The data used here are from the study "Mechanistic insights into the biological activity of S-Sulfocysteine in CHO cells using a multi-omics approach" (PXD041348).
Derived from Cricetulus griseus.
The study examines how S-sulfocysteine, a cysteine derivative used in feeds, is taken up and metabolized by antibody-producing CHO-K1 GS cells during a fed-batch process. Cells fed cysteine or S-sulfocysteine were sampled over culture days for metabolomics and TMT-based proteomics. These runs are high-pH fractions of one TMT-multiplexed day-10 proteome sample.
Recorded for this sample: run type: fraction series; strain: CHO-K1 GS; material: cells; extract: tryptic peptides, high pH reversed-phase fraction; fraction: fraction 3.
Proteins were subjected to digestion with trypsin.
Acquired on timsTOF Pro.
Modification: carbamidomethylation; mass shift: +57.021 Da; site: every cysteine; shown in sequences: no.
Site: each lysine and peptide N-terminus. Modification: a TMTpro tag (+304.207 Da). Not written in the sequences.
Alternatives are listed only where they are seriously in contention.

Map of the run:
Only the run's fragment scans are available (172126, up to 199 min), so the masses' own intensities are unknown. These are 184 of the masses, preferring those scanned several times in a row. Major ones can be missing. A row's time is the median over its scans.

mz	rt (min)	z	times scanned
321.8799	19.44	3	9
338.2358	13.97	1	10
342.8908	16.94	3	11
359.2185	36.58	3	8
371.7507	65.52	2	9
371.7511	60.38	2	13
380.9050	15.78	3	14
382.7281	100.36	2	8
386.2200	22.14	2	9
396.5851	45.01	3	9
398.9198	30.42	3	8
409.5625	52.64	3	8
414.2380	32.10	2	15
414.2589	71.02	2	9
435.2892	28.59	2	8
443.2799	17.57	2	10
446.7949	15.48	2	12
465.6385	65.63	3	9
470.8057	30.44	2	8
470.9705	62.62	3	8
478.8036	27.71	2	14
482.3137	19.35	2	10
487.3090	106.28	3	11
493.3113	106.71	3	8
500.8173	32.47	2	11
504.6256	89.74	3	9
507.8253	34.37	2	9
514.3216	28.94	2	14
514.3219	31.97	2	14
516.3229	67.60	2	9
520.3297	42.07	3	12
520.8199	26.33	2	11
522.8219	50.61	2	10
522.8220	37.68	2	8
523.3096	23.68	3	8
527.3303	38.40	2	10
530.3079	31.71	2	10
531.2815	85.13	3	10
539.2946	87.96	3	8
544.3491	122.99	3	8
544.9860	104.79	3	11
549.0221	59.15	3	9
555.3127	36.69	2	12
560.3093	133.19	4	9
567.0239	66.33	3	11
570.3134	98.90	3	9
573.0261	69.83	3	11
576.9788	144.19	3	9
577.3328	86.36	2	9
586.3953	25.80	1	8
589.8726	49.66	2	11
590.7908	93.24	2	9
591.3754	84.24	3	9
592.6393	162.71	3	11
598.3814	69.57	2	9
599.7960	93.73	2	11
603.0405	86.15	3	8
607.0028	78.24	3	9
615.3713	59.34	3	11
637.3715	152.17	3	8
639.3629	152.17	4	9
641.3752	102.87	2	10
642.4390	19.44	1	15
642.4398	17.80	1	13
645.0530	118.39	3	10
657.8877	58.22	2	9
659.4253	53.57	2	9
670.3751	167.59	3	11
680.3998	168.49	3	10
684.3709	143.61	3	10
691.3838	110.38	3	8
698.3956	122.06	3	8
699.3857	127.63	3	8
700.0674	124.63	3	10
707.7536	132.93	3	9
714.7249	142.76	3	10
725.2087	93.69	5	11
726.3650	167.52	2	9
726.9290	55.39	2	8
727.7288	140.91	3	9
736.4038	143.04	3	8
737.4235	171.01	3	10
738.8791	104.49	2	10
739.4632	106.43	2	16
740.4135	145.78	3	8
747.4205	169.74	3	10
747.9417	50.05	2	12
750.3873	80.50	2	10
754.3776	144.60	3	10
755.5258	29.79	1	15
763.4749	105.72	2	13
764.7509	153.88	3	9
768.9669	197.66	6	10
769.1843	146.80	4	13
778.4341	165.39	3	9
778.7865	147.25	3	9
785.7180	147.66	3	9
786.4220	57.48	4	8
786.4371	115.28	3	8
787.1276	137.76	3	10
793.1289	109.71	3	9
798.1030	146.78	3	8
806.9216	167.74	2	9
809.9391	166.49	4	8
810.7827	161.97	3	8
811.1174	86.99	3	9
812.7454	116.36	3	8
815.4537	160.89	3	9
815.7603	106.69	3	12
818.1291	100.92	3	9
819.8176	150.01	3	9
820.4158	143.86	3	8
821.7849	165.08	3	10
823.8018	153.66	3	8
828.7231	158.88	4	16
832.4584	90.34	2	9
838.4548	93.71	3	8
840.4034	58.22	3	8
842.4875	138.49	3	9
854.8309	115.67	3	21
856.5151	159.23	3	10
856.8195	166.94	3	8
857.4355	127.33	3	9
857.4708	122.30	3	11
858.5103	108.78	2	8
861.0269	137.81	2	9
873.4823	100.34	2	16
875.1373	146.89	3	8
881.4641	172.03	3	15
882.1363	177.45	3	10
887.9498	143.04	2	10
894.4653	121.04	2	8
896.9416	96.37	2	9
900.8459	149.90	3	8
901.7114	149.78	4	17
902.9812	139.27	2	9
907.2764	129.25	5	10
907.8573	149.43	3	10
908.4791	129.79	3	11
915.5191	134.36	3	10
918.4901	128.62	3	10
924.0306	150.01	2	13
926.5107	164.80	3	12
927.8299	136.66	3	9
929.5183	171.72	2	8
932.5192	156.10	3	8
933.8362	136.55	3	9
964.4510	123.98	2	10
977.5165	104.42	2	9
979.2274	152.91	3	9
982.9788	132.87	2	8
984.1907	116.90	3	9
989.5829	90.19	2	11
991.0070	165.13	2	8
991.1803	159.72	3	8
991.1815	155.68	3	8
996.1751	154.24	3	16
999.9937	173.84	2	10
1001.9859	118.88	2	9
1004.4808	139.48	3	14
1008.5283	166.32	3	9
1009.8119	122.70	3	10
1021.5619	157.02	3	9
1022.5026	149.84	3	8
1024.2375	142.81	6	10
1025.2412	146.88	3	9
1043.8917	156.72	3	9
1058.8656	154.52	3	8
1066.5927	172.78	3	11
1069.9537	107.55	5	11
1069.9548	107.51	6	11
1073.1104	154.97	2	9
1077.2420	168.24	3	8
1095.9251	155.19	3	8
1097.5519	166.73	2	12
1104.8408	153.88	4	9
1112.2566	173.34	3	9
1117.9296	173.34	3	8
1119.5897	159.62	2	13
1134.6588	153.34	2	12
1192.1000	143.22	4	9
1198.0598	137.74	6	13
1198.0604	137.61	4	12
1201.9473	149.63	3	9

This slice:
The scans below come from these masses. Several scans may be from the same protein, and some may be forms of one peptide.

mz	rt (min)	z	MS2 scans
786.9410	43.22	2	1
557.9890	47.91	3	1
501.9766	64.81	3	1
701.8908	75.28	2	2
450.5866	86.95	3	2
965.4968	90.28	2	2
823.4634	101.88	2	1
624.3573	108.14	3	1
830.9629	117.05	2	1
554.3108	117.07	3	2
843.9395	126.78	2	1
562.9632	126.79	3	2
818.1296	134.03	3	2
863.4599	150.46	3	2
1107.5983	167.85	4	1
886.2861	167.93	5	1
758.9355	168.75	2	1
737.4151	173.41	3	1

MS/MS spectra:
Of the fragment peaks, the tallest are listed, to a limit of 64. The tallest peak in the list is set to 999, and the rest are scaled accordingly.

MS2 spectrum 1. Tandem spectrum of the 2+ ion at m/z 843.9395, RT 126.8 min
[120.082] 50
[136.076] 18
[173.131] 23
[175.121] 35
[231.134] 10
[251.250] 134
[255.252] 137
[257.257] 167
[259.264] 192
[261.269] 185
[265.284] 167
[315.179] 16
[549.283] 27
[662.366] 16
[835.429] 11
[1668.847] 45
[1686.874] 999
Peptide candidates:
1. EDIFSLQFNNR (0.90)
Source protein: single-stranded DNA cytosine deaminase (Apobec3b, G3I2J2)
Marked peaks: 120.082 -> imm(F); 175.121 -> y1; 549.283 -> b2; 662.366 -> b3; 835.429 -> parent-NH3^2; 1686.874 -> parent

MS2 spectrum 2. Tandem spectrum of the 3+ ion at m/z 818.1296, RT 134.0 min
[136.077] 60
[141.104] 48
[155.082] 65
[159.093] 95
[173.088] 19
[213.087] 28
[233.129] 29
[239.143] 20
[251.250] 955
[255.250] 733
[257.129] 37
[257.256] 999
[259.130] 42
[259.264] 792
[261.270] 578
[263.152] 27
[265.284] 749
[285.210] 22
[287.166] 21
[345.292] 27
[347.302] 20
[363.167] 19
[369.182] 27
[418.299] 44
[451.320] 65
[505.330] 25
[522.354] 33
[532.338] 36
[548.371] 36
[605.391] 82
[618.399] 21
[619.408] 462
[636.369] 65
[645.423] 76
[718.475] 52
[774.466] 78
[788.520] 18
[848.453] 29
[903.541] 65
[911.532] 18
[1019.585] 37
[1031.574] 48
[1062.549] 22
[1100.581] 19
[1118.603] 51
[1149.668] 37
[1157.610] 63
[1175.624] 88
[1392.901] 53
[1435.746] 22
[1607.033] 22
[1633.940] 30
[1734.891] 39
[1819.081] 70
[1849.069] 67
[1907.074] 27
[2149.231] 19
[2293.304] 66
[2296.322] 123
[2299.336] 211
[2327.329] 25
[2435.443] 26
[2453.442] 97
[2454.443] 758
Peptide candidates:
1. QVIEEQSGPYIWVPAK (0.99)
Source protein: Disks large homolog 1 (H671_4g11857, A0A061I5J1)
Marked peaks: 136.077 -> imm(Y); 159.093 -> imm(W); 451.320 -> y1; 505.330 -> y2-NH3; 522.354 -> y2; 532.338 -> b2; 619.408 -> y3; 645.423 -> b3; 718.475 -> y4; 774.466 -> b4; 1031.574 -> b6; 1100.581 -> b7-H2O; 1118.603 -> b7; 1157.610 -> b8-H2O; 1175.624 -> b8; 1435.746 -> b10; 1734.891 -> b12
Probable co-eluting peptide: ISMPDVDLELKGPK (3+), giving 548.371 -> y2; 605.391 -> y3; 636.369 -> b3; 848.453 -> b5; 1062.549 -> b7; 1392.901 -> y7; 1819.081 -> y11; 1907.074 -> b12

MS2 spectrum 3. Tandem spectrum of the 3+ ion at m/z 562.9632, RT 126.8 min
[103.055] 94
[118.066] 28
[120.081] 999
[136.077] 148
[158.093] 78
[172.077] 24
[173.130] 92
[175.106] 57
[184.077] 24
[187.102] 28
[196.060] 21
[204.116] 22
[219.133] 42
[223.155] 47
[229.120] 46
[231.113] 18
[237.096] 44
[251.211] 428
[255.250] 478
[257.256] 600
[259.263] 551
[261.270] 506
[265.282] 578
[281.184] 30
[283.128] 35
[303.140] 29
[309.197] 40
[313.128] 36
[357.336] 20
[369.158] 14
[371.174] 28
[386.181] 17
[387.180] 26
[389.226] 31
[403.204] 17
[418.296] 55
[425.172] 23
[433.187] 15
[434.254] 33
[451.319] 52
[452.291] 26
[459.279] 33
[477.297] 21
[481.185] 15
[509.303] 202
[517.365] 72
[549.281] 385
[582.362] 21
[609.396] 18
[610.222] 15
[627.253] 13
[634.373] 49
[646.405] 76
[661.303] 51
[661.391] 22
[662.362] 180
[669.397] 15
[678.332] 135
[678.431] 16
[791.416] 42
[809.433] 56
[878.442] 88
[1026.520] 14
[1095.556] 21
Peptide candidates:
1. EDIFSLQFNNR (0.99)
Source protein: single-stranded DNA cytosine deaminase (Apobec3b, G3I2J2)
Marked peaks: 120.081 -> imm(F); 158.093 -> y1-NH3; 386.181 -> y3-NH3; 403.204 -> y3; 434.254 -> b1; 549.281 -> b2; 634.373 -> a3; 661.303 -> y5-NH3; 662.362 -> b3; 678.332 -> y5; 791.416 -> y6; 809.433 -> b4; 878.442 -> y7

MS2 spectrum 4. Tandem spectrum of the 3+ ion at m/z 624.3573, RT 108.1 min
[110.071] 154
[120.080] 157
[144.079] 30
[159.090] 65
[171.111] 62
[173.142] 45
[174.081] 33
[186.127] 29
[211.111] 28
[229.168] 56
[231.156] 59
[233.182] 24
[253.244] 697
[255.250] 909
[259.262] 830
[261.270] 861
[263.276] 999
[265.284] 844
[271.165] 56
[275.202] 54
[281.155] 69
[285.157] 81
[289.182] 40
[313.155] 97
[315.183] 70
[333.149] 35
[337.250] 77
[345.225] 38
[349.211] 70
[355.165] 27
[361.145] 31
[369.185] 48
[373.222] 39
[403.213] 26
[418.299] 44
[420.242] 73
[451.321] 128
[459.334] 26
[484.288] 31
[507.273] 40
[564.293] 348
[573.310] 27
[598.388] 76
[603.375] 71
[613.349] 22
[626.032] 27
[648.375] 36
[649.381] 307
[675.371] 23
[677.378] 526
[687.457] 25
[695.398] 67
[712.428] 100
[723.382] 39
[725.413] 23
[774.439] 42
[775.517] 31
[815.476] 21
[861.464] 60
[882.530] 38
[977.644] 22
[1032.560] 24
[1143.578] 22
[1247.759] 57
Peptide candidates:
1. DSGLPSQGLNFK (0.99)
Source protein: Disks large homolog 1 (H671_4g11857, A0A061I5J1)
Marked peaks: 120.080 -> imm(F); 420.242 -> b1; 451.321 -> y1; 507.273 -> b2; 564.293 -> b3; 598.388 -> y2; 649.381 -> a4; 677.378 -> b4; 695.398 -> y3-NH3; 712.428 -> y3; 774.439 -> b5; 861.464 -> b6; 882.530 -> y5

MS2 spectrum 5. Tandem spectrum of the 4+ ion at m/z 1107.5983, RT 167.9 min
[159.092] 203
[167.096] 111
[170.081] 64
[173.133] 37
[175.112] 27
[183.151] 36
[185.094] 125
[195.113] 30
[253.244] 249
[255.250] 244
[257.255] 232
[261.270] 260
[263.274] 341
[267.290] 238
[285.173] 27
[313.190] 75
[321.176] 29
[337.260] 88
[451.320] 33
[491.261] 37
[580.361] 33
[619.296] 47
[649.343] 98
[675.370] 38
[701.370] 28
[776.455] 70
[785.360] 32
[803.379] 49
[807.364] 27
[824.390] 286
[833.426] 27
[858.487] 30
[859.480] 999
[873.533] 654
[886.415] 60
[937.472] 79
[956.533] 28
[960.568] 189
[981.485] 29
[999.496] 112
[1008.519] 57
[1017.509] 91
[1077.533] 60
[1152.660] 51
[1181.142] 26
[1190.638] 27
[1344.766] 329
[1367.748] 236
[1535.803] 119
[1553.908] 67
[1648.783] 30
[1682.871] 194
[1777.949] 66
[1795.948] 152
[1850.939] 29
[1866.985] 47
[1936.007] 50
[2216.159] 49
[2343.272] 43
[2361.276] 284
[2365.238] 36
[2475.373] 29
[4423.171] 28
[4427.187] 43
Peptide candidates:
1. QSEPIPPVNTWEIASLPSTTVTSETLPSSLSPPVEK (0.90)
Source protein: Disks large homolog 1 (H671_4g11857, A0A061I5J1)
Marked peaks: 159.092 -> imm(W); 195.113 -> internal-PP; 451.320 -> y1; 580.361 -> y2; 649.343 -> b3; 859.480 -> b5; 873.533 -> y5; 956.533 -> b6; 960.568 -> y6; 1152.660 -> b8; 1181.142 -> y20^2; 1344.766 -> y10; 1367.748 -> b10; 1535.803 -> b11-H2O; 1682.871 -> b12; 1777.949 -> b13-H2O; 1795.948 -> b13; 1866.985 -> b14; 1936.007 -> b15-H2O; 2343.272 -> y20-H2O; 2361.276 -> y20

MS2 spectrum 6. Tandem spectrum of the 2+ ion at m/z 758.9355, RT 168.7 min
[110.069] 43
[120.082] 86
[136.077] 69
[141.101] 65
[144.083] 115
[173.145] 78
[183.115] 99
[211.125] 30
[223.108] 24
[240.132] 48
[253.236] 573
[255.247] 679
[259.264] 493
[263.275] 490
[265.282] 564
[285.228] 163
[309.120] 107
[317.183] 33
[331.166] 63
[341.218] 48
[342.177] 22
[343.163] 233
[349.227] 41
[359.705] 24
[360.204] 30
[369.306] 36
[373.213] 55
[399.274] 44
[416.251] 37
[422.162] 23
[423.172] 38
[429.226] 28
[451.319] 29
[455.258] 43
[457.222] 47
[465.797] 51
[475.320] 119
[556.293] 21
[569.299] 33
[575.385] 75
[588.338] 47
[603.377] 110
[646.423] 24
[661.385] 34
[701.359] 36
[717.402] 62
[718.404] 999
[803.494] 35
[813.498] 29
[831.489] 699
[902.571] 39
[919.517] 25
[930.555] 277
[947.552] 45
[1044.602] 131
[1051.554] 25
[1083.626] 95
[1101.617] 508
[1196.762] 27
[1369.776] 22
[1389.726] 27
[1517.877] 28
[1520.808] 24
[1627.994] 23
Peptide candidates:
1. GLQDLVNGLGNL (0.99)
Source protein: single-stranded DNA cytosine deaminase (Apobec3b, G3I2J2)
Marked peaks: 342.177 -> internal-NGLG; 416.251 -> y4; 475.320 -> b2; 575.385 -> a3; 603.377 -> b3; 718.404 -> b4; 803.494 -> a5; 831.489 -> b5; 930.555 -> b6; 1044.602 -> b7; 1101.617 -> b8

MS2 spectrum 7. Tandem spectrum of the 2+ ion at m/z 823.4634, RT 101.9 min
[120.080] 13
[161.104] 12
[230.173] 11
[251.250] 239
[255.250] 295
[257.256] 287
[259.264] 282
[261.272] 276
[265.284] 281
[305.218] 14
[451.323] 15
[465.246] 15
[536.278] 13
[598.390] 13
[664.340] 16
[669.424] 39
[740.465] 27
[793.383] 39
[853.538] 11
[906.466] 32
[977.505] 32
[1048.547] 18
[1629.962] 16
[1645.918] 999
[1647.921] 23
Peptide candidates:
1. CAQELAAFK (0.90)
Source protein: single-stranded DNA cytosine deaminase (Apobec3b, G3I2J2)
Marked peaks: 120.080 -> imm(F); 451.323 -> y1; 465.246 -> b1; 536.278 -> b2; 598.390 -> y2; 664.340 -> b3; 669.424 -> y3; 740.465 -> y4; 793.383 -> b4; 853.538 -> y5; 906.466 -> b5; 977.505 -> b6; 1048.547 -> b7; 1645.918 -> parent

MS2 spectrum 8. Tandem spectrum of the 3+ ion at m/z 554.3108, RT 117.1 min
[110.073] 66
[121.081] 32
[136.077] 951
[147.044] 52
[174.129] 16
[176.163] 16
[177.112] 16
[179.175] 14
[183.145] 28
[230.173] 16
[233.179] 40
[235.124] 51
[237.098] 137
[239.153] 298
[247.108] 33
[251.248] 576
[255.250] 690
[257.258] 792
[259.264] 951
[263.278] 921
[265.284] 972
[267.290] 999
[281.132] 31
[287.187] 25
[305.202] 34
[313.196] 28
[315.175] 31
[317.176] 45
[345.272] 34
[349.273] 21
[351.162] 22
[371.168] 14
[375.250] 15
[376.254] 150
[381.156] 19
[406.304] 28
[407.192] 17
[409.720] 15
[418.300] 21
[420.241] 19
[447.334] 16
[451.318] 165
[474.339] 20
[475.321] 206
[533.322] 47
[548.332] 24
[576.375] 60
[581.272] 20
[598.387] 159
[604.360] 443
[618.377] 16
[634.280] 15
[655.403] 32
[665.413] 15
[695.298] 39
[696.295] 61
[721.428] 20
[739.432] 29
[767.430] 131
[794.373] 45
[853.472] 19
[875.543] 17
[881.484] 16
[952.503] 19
Peptide candidates:
1. DCDVLVGFK (0.90)
Source protein: Serine incorporator 3 isoform X3 (Serinc3, A0A9J7GCC1)
Marked peaks: 420.241 -> b1; 451.318 -> y1; 598.387 -> y2; 655.403 -> y3; 695.298 -> b3; 794.373 -> b4

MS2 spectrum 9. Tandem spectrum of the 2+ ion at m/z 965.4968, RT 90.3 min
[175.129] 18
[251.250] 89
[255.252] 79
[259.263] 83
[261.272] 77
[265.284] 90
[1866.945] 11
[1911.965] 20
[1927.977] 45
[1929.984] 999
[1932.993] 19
Peptide candidates:
1. EQLMSSSISSGSGSLR (0.60)
Source protein: Disks large homolog 1 (H671_4g11857, A0A061I5J1), if the peptide is right
Marked peaks: 1929.984 -> parent

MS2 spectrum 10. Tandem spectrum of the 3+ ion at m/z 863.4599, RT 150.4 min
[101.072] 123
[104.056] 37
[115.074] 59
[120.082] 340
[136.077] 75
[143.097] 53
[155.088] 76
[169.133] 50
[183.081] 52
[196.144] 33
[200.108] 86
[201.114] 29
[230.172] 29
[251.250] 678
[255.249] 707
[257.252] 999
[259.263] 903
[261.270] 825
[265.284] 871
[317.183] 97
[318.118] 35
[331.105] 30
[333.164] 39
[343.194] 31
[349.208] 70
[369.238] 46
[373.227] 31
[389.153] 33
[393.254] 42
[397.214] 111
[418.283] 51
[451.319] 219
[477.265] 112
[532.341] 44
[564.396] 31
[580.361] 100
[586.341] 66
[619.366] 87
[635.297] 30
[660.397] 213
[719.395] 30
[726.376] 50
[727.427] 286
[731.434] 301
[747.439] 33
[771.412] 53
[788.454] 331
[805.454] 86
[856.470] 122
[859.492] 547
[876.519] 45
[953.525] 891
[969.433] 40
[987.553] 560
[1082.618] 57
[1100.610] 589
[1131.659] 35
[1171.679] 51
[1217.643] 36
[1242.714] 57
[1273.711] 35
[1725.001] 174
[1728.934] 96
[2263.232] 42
Peptide candidates:
1. LNQAGAQIAAMDFPEFEK (0.99)
Source protein: single-stranded DNA cytosine deaminase (Apobec3b, G3I2J2)
Marked peaks: 101.072 -> imm(Q); 120.082 -> imm(F); 451.319 -> y1; 477.265 -> y5^2; 532.341 -> b2; 580.361 -> y2; 660.397 -> b3; 727.427 -> y3; 731.434 -> b4; 788.454 -> b5; 856.470 -> y4; 859.492 -> b6; 953.525 -> y5; 987.553 -> b7; 1082.618 -> b8-H2O; 1171.679 -> b9; 1242.714 -> b10

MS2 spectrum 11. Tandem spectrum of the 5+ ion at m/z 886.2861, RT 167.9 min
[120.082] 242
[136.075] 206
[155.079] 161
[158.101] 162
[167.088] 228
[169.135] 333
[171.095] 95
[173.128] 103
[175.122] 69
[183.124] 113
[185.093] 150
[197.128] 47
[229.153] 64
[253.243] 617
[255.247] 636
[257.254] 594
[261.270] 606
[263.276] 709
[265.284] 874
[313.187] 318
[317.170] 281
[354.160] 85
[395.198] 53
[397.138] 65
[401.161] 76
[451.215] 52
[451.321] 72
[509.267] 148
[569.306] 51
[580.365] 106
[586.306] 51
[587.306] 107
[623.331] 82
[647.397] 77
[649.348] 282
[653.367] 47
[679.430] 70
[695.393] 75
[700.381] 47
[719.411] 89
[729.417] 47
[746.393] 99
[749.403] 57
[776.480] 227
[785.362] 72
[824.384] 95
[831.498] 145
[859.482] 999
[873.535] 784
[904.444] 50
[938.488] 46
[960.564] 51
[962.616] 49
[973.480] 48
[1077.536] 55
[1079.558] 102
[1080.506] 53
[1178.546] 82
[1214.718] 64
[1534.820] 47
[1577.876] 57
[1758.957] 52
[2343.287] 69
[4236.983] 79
The same neutral mass as scan 5, in a different charge state and at about the same time. The peaks in common include that scan's b3, b5, y1, y2, y5 and y6.
Peptide candidates:
1. QSEPIPPVNTWEIASLPSTTVTSETLPSSLSPPVEK (0.90)
Source protein: Disks large homolog 1 (H671_4g11857, A0A061I5J1)
Marked peaks: 451.321 -> y1; 509.267 -> internal-PPVNT; 580.365 -> y2; 587.306 -> internal-PSTTVT; 649.348 -> b3; 679.430 -> y3; 729.417 -> y11^2; 746.393 -> b4; 776.480 -> y4; 859.482 -> b5; 873.535 -> y5; 960.564 -> y6; 2343.287 -> y20-H2O

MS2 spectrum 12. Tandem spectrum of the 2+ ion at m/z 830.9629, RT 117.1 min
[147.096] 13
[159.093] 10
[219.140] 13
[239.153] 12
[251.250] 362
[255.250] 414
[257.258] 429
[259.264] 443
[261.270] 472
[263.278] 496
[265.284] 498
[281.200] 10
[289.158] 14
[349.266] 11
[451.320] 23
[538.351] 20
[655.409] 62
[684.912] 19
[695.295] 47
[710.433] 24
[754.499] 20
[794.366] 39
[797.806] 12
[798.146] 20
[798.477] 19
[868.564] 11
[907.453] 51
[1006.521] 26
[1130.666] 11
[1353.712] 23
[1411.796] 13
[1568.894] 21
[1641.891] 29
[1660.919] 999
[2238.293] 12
Same neutral mass as scan 8, in a different charge state and at about the same time. The peaks in common include that scan's b3, b4, y1 and y3.
Peptide candidates:
1. DCDVLVGFK (0.90)
Source protein: Serine incorporator 3 isoform X3 (Serinc3, A0A9J7GCC1)
Marked peaks: 451.320 -> y1; 655.409 -> y3; 695.295 -> b3; 794.366 -> b4; 907.453 -> b5; 1006.521 -> b6; 1660.919 -> parent

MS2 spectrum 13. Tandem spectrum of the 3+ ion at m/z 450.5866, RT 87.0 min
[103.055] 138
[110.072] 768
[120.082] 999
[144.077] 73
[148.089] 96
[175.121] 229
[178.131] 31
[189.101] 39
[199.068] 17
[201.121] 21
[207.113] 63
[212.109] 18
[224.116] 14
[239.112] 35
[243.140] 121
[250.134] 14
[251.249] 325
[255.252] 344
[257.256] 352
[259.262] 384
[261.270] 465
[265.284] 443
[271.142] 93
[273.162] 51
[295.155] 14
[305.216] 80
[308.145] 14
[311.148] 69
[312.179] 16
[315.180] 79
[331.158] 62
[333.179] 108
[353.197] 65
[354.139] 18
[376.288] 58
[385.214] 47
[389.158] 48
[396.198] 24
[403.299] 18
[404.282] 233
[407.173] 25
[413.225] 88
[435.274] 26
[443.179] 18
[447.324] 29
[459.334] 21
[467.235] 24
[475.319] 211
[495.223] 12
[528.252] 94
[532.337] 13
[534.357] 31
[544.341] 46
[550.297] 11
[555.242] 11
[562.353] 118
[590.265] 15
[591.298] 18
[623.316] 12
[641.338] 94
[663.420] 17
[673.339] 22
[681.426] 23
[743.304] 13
Peptide candidates:
1. VASFLDTHR (0.99)
Source protein: single-stranded DNA cytosine deaminase (Apobec3b, G3I2J2)
Marked peaks: 110.072 -> imm(H); 120.082 -> imm(F); 175.121 -> y1; 207.113 -> y3^2; 239.112 -> internal-TH; 295.155 -> y2-NH3; 305.216 -> intact tag; 312.179 -> y2; 354.139 -> internal-DTH; 376.288 -> a1; 396.198 -> y3-NH3; 404.282 -> b1; 413.225 -> y3; 447.324 -> a2; 475.319 -> b2; 528.252 -> y4; 534.357 -> a3; 544.341 -> b3-H2O; 562.353 -> b3; 623.316 -> y5-H2O; 641.338 -> y5

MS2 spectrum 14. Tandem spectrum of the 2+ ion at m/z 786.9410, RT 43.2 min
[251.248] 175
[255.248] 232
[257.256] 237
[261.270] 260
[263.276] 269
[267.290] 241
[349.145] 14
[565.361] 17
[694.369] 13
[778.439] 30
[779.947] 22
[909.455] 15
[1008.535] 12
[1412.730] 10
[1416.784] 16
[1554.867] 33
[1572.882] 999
Peptide candidates:
1. TSSNSQVNK (0.90)
Source protein: Serine incorporator 3 isoform X3 (Serinc3, A0A9J7GCC1)
Marked peaks: 565.361 -> y2; 694.369 -> b4; 778.439 -> parent-NH3^2; 909.455 -> b6; 1008.535 -> b7; 1572.882 -> parent

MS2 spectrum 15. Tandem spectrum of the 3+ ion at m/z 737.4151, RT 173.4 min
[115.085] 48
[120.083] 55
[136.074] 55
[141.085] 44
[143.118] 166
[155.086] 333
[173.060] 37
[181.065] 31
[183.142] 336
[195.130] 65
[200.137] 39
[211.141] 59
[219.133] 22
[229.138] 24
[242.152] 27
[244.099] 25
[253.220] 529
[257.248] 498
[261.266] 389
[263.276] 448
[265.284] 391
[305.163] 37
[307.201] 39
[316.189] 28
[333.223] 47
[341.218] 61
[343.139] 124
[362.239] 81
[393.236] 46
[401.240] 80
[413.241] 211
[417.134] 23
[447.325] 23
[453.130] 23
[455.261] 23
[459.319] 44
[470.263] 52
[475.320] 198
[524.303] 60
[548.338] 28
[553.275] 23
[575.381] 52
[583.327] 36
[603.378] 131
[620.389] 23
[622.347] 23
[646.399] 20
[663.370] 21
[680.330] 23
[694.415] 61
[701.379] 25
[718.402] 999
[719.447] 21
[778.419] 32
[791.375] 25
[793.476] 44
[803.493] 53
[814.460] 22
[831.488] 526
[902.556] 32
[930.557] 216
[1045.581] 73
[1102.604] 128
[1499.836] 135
Relative to scan 6, this peptide measures about 693.37 Da heavier. Recurring here: scan 6's b2, b3, b4, b5 and b6.
Peptide candidates:
1. GLQDLVN(deam)GLGNLQLGPPLS (0.99)
Source protein: single-stranded DNA cytosine deaminase (Apobec3b, G3I2J2)
Marked peaks: 219.133 -> y2; 316.189 -> y3; 362.239 -> b1; 413.241 -> y4; 447.325 -> a2; 470.263 -> y5; 475.320 -> b2; 575.381 -> a3; 603.378 -> b3; 701.379 -> b4-NH3; 718.402 -> b4; 803.493 -> a5; 814.460 -> b5-NH3; 831.488 -> b5; 902.556 -> a6; 930.557 -> b6; 1045.581 -> b7; 1102.604 -> b8; 1499.836 -> b12

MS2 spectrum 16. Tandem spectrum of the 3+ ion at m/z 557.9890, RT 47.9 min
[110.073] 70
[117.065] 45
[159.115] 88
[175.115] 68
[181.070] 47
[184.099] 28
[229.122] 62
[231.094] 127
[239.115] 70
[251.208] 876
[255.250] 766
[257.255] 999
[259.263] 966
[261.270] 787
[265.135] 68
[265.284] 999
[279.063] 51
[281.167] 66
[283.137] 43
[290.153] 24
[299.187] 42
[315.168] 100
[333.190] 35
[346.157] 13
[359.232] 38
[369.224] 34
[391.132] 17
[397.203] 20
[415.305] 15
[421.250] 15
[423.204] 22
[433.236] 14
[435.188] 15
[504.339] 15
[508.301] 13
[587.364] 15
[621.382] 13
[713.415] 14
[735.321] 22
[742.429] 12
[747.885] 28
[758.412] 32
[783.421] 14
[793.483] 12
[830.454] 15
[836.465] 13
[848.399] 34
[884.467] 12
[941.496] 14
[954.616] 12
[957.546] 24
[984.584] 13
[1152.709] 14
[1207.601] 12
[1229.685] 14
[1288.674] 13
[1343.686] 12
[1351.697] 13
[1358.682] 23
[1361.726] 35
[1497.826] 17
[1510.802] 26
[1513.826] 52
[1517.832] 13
Peptide candidates:
1. SKLSQTEDR (0.90)
Source protein: Disks large homolog 1 (H671_4g11857, A0A061I5J1)
Marked peaks: 735.321 -> y6; 848.399 -> y7; 1152.709 -> b5; 1497.826 -> b8

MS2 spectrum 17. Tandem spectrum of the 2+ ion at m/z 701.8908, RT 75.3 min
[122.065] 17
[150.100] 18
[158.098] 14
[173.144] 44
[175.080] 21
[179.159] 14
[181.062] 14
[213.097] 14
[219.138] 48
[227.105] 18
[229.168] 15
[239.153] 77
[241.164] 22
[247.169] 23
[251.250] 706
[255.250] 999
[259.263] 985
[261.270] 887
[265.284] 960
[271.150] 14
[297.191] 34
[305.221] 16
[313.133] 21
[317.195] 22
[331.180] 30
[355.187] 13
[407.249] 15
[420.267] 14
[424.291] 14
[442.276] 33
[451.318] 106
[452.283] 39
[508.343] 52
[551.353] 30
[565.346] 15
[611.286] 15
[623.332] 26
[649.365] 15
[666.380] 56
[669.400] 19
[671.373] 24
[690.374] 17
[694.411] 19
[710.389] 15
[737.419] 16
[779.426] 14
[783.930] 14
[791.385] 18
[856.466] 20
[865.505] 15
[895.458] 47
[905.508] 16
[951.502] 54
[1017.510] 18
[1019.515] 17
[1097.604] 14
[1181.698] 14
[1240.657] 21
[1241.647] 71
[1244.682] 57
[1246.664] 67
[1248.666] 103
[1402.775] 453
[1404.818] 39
Peptide candidates:
1. FVDNDGK (0.70)
Source protein: single-stranded DNA cytosine deaminase (Apobec3b, G3I2J2), if the peptide is right
Marked peaks: 424.291 -> a1; 451.318 -> y1; 452.283 -> b1; 508.343 -> y2; 551.353 -> b2; 666.380 -> b3; 737.419 -> y4; 895.458 -> b5; 951.502 -> y6

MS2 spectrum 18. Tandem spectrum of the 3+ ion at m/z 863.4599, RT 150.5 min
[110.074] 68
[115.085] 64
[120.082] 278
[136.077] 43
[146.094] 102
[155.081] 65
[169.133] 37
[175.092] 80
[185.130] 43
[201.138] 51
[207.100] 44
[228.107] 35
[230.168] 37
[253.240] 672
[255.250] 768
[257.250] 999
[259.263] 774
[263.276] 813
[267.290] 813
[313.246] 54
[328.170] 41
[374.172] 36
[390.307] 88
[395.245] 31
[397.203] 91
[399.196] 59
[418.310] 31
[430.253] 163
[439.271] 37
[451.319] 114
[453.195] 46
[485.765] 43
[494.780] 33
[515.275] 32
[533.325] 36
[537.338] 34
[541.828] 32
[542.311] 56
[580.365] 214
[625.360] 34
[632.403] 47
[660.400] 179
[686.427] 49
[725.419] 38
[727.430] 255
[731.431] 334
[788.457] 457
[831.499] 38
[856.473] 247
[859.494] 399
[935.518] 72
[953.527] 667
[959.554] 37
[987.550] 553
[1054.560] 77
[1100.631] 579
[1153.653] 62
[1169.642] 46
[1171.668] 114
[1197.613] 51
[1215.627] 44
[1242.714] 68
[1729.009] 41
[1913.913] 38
Same precursor as scan 10 and at about the same time. Shared peaks include that scan's b7, b9, b10, y1, y2, y3, y4 and y5.
Peptide candidates:
1. LNQAGAQIAAMDFPEFEK (0.99)
Source protein: single-stranded DNA cytosine deaminase (Apobec3b, G3I2J2)
Marked peaks: 120.082 -> imm(F); 185.130 -> internal-IA; 374.172 -> internal-FPE; 390.307 -> a1; 451.319 -> y1; 580.365 -> y2; 632.403 -> a3; 660.400 -> b3; 727.430 -> y3; 731.431 -> b4; 788.457 -> b5; 831.499 -> a6; 856.473 -> y4; 859.494 -> b6; 935.518 -> y5-H2O; 953.527 -> y5; 959.554 -> a7; 987.550 -> b7; 1100.631 -> b8; 1153.653 -> b9-H2O; 1171.668 -> b9; 1197.613 -> y7-H2O; 1215.627 -> y7; 1242.714 -> b10

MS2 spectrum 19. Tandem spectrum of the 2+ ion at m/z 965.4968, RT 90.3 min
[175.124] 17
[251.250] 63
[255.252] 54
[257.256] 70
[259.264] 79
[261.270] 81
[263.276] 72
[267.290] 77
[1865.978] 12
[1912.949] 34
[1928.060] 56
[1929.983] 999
Peptide candidates:
1. EQLMSSSISSGSGSLR (0.60)
Source protein: Disks large homolog 1 (H671_4g11857, A0A061I5J1), if the peptide is right
Marked peaks: 1929.983 -> parent

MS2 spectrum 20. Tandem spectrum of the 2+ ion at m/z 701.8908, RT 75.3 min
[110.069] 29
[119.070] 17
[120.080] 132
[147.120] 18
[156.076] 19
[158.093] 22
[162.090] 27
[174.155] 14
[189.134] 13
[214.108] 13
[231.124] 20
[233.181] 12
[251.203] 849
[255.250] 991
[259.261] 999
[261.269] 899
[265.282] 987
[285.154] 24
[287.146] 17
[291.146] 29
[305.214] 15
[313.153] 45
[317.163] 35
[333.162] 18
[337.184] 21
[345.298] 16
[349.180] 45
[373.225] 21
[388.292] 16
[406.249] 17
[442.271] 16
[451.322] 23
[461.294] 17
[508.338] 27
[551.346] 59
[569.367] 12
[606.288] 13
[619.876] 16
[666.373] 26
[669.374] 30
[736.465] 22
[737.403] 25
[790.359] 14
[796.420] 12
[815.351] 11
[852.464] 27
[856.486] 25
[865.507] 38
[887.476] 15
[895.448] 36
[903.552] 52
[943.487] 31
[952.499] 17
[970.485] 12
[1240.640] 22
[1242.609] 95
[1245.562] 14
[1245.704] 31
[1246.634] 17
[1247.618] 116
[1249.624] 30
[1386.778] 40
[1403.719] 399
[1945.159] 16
Peptide candidates:
1. FVDNDGK (0.30)
Source protein: single-stranded DNA cytosine deaminase (Apobec3b, G3I2J2), if the peptide is right
Marked peaks: 120.080 -> imm(F); 305.214 -> intact tag; 451.322 -> y1; 508.338 -> y2; 551.346 -> b2; 666.373 -> b3; 737.403 -> y4; 895.448 -> b5

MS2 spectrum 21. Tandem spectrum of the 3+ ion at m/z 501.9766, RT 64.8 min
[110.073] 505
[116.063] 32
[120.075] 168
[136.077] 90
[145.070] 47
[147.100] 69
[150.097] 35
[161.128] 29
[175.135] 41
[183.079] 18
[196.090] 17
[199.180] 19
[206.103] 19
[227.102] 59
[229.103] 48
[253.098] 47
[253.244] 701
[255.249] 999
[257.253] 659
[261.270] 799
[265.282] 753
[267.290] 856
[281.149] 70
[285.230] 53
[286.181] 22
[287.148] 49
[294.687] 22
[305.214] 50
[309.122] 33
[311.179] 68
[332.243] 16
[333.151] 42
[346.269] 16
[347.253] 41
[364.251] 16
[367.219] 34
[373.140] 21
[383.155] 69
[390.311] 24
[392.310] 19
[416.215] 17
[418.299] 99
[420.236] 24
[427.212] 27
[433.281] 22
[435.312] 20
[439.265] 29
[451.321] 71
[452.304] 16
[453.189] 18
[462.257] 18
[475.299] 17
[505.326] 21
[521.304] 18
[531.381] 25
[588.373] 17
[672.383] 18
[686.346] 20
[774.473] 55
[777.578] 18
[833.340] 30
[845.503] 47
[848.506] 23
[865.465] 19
Peptide candidates:
1. IIEGGAAHK (0.55)
Source protein: Disks large homolog 1 (H671_4g11857, A0A061I5J1), if the peptide is right
Marked peaks: 110.073 -> imm(H); 286.181 -> y2-NH3^2; 305.214 -> intact tag; 390.311 -> a1; 418.299 -> b1; 451.321 -> y1; 531.381 -> b2; 588.373 -> y2; 774.473 -> b5; 845.503 -> b6

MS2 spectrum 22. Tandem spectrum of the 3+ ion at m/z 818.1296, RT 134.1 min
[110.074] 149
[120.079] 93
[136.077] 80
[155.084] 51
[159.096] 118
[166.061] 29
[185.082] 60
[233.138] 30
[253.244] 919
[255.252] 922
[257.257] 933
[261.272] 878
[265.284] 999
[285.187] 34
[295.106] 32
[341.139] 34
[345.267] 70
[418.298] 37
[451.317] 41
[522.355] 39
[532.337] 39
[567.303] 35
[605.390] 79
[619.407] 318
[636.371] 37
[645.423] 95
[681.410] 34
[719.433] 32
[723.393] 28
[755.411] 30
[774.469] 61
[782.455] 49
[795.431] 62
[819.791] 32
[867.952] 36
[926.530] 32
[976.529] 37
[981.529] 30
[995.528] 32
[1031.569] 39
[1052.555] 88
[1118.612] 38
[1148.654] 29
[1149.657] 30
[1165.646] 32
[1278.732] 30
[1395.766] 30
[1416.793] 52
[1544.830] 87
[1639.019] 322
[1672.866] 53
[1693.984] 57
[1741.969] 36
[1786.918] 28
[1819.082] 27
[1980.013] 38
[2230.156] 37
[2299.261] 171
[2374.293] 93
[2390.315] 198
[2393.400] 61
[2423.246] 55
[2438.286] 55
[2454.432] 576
Same precursor as scan 2 and at about the same time. Recurring here: scan 2's b2, b3, b4, b6, b7, y1, y2 and y3.
Peptide candidates:
1. QVIEEQSGPYIWVPAK (0.90)
Source protein: Disks large homolog 1 (H671_4g11857, A0A061I5J1)
Marked peaks: 136.077 -> imm(Y); 451.317 -> y1; 522.355 -> y2; 532.337 -> b2; 619.407 -> y3; 645.423 -> b3; 774.469 -> b4; 1031.569 -> b6; 1118.612 -> b7
Probable co-eluting peptide: DFIDSLGLLHEQNM(ox)AK (3+), giving 995.528 -> b6; 1052.555 -> b7; 1544.830 -> b11; 1786.918 -> b13

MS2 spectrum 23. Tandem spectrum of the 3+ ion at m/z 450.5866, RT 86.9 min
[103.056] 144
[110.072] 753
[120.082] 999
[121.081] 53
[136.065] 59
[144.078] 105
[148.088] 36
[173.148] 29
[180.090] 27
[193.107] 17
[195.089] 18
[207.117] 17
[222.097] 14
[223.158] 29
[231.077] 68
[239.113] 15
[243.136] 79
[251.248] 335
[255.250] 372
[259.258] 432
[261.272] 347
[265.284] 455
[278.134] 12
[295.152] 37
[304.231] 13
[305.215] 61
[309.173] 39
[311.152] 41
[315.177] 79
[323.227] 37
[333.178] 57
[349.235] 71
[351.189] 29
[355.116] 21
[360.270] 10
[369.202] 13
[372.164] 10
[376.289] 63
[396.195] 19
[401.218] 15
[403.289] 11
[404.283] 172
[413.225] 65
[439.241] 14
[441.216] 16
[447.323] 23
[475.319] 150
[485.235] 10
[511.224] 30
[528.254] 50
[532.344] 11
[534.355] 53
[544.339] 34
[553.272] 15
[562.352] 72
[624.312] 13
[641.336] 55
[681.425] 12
The same precursor as scan 13 and at about the same time. Shared peaks include that scan's b1, b2, b3, y3, y3^2, y4 and y5.
Peptide candidates:
1. VASFLDTHR (0.99)
Source protein: single-stranded DNA cytosine deaminase (Apobec3b, G3I2J2)
Marked peaks: 110.072 -> imm(H); 120.082 -> imm(F); 207.117 -> y3^2; 239.113 -> internal-TH; 295.152 -> y2-NH3; 305.215 -> intact tag; 376.289 -> a1; 396.195 -> y3-NH3; 404.283 -> b1; 413.225 -> y3; 447.323 -> a2; 475.319 -> b2; 511.224 -> y4-NH3; 528.254 -> y4; 534.355 -> a3; 544.339 -> b3-H2O; 562.352 -> b3; 624.312 -> y5-NH3; 641.336 -> y5

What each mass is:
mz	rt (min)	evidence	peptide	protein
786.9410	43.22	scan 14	TSSNSQVNK	Serinc3
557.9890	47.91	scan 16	SKLSQTEDR	Disks large homolog 1 (A0A061I5J1)
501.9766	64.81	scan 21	IIEGGAAHK (uncertain)	Disks large homolog 1 (A0A061I5J1), if the peptide is right
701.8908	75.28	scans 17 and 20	FVDNDGK (uncertain)	Apobec3b, if the peptide is right
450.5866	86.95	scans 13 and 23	VASFLDTHR	Apobec3b
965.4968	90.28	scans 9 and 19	EQLMSSSISSGSGSLR (uncertain)	Disks large homolog 1 (A0A061I5J1), if the peptide is right
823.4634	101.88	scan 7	CAQELAAFK	Apobec3b
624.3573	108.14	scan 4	DSGLPSQGLNFK	Disks large homolog 1 (A0A061I5J1)
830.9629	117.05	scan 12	DCDVLVGFK	Serinc3
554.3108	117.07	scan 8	DCDVLVGFK	Serinc3
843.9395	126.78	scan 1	EDIFSLQFNNR	Apobec3b
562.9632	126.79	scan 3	EDIFSLQFNNR	Apobec3b
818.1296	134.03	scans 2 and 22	QVIEEQSGPYIWVPAK	Disks large homolog 1 (A0A061I5J1)
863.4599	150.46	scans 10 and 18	LNQAGAQIAAMDFPEFEK	Apobec3b
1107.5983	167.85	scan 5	QSEPIPPVNTWEIASLPSTTVTSETLPSSLSPPVEK	Disks large homolog 1 (A0A061I5J1)
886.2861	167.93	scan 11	QSEPIPPVNTWEIASLPSTTVTSETLPSSLSPPVEK	Disks large homolog 1 (A0A061I5J1)
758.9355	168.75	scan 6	GLQDLVNGLGNL	Apobec3b
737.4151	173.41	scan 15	GLQDLVN(deam)GLGNLQLGPPLS	Apobec3b

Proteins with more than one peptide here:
- Scans 1, 3, 6, 7, 10, 13, 15, 18 and 23: 6 peptides of single-stranded DNA cytosine deaminase (Apobec3b, G3I2J2). These scans cover residues 127-135, 161-178, 221-231, 303-311 and 395-413 of its 413 residues. Scans 17 and 20 may belong here too.
- Scans 2, 4, 5, 11, 16 and 22: 4 peptides of Disks large homolog 1 (H671_4g11857, A0A061I5J1). These scans cover residues 20-28, 72-107, 596-607 and 922-937 of its 940 residues. Scans 9, 19 and 21 may belong here too.
- Scans 8, 12 and 14: 2 peptides of Serine incorporator 3 isoform X3 (Serinc3, A0A9J7GCC1). These scans cover residues 162-170 and 429-437 of its 546 residues.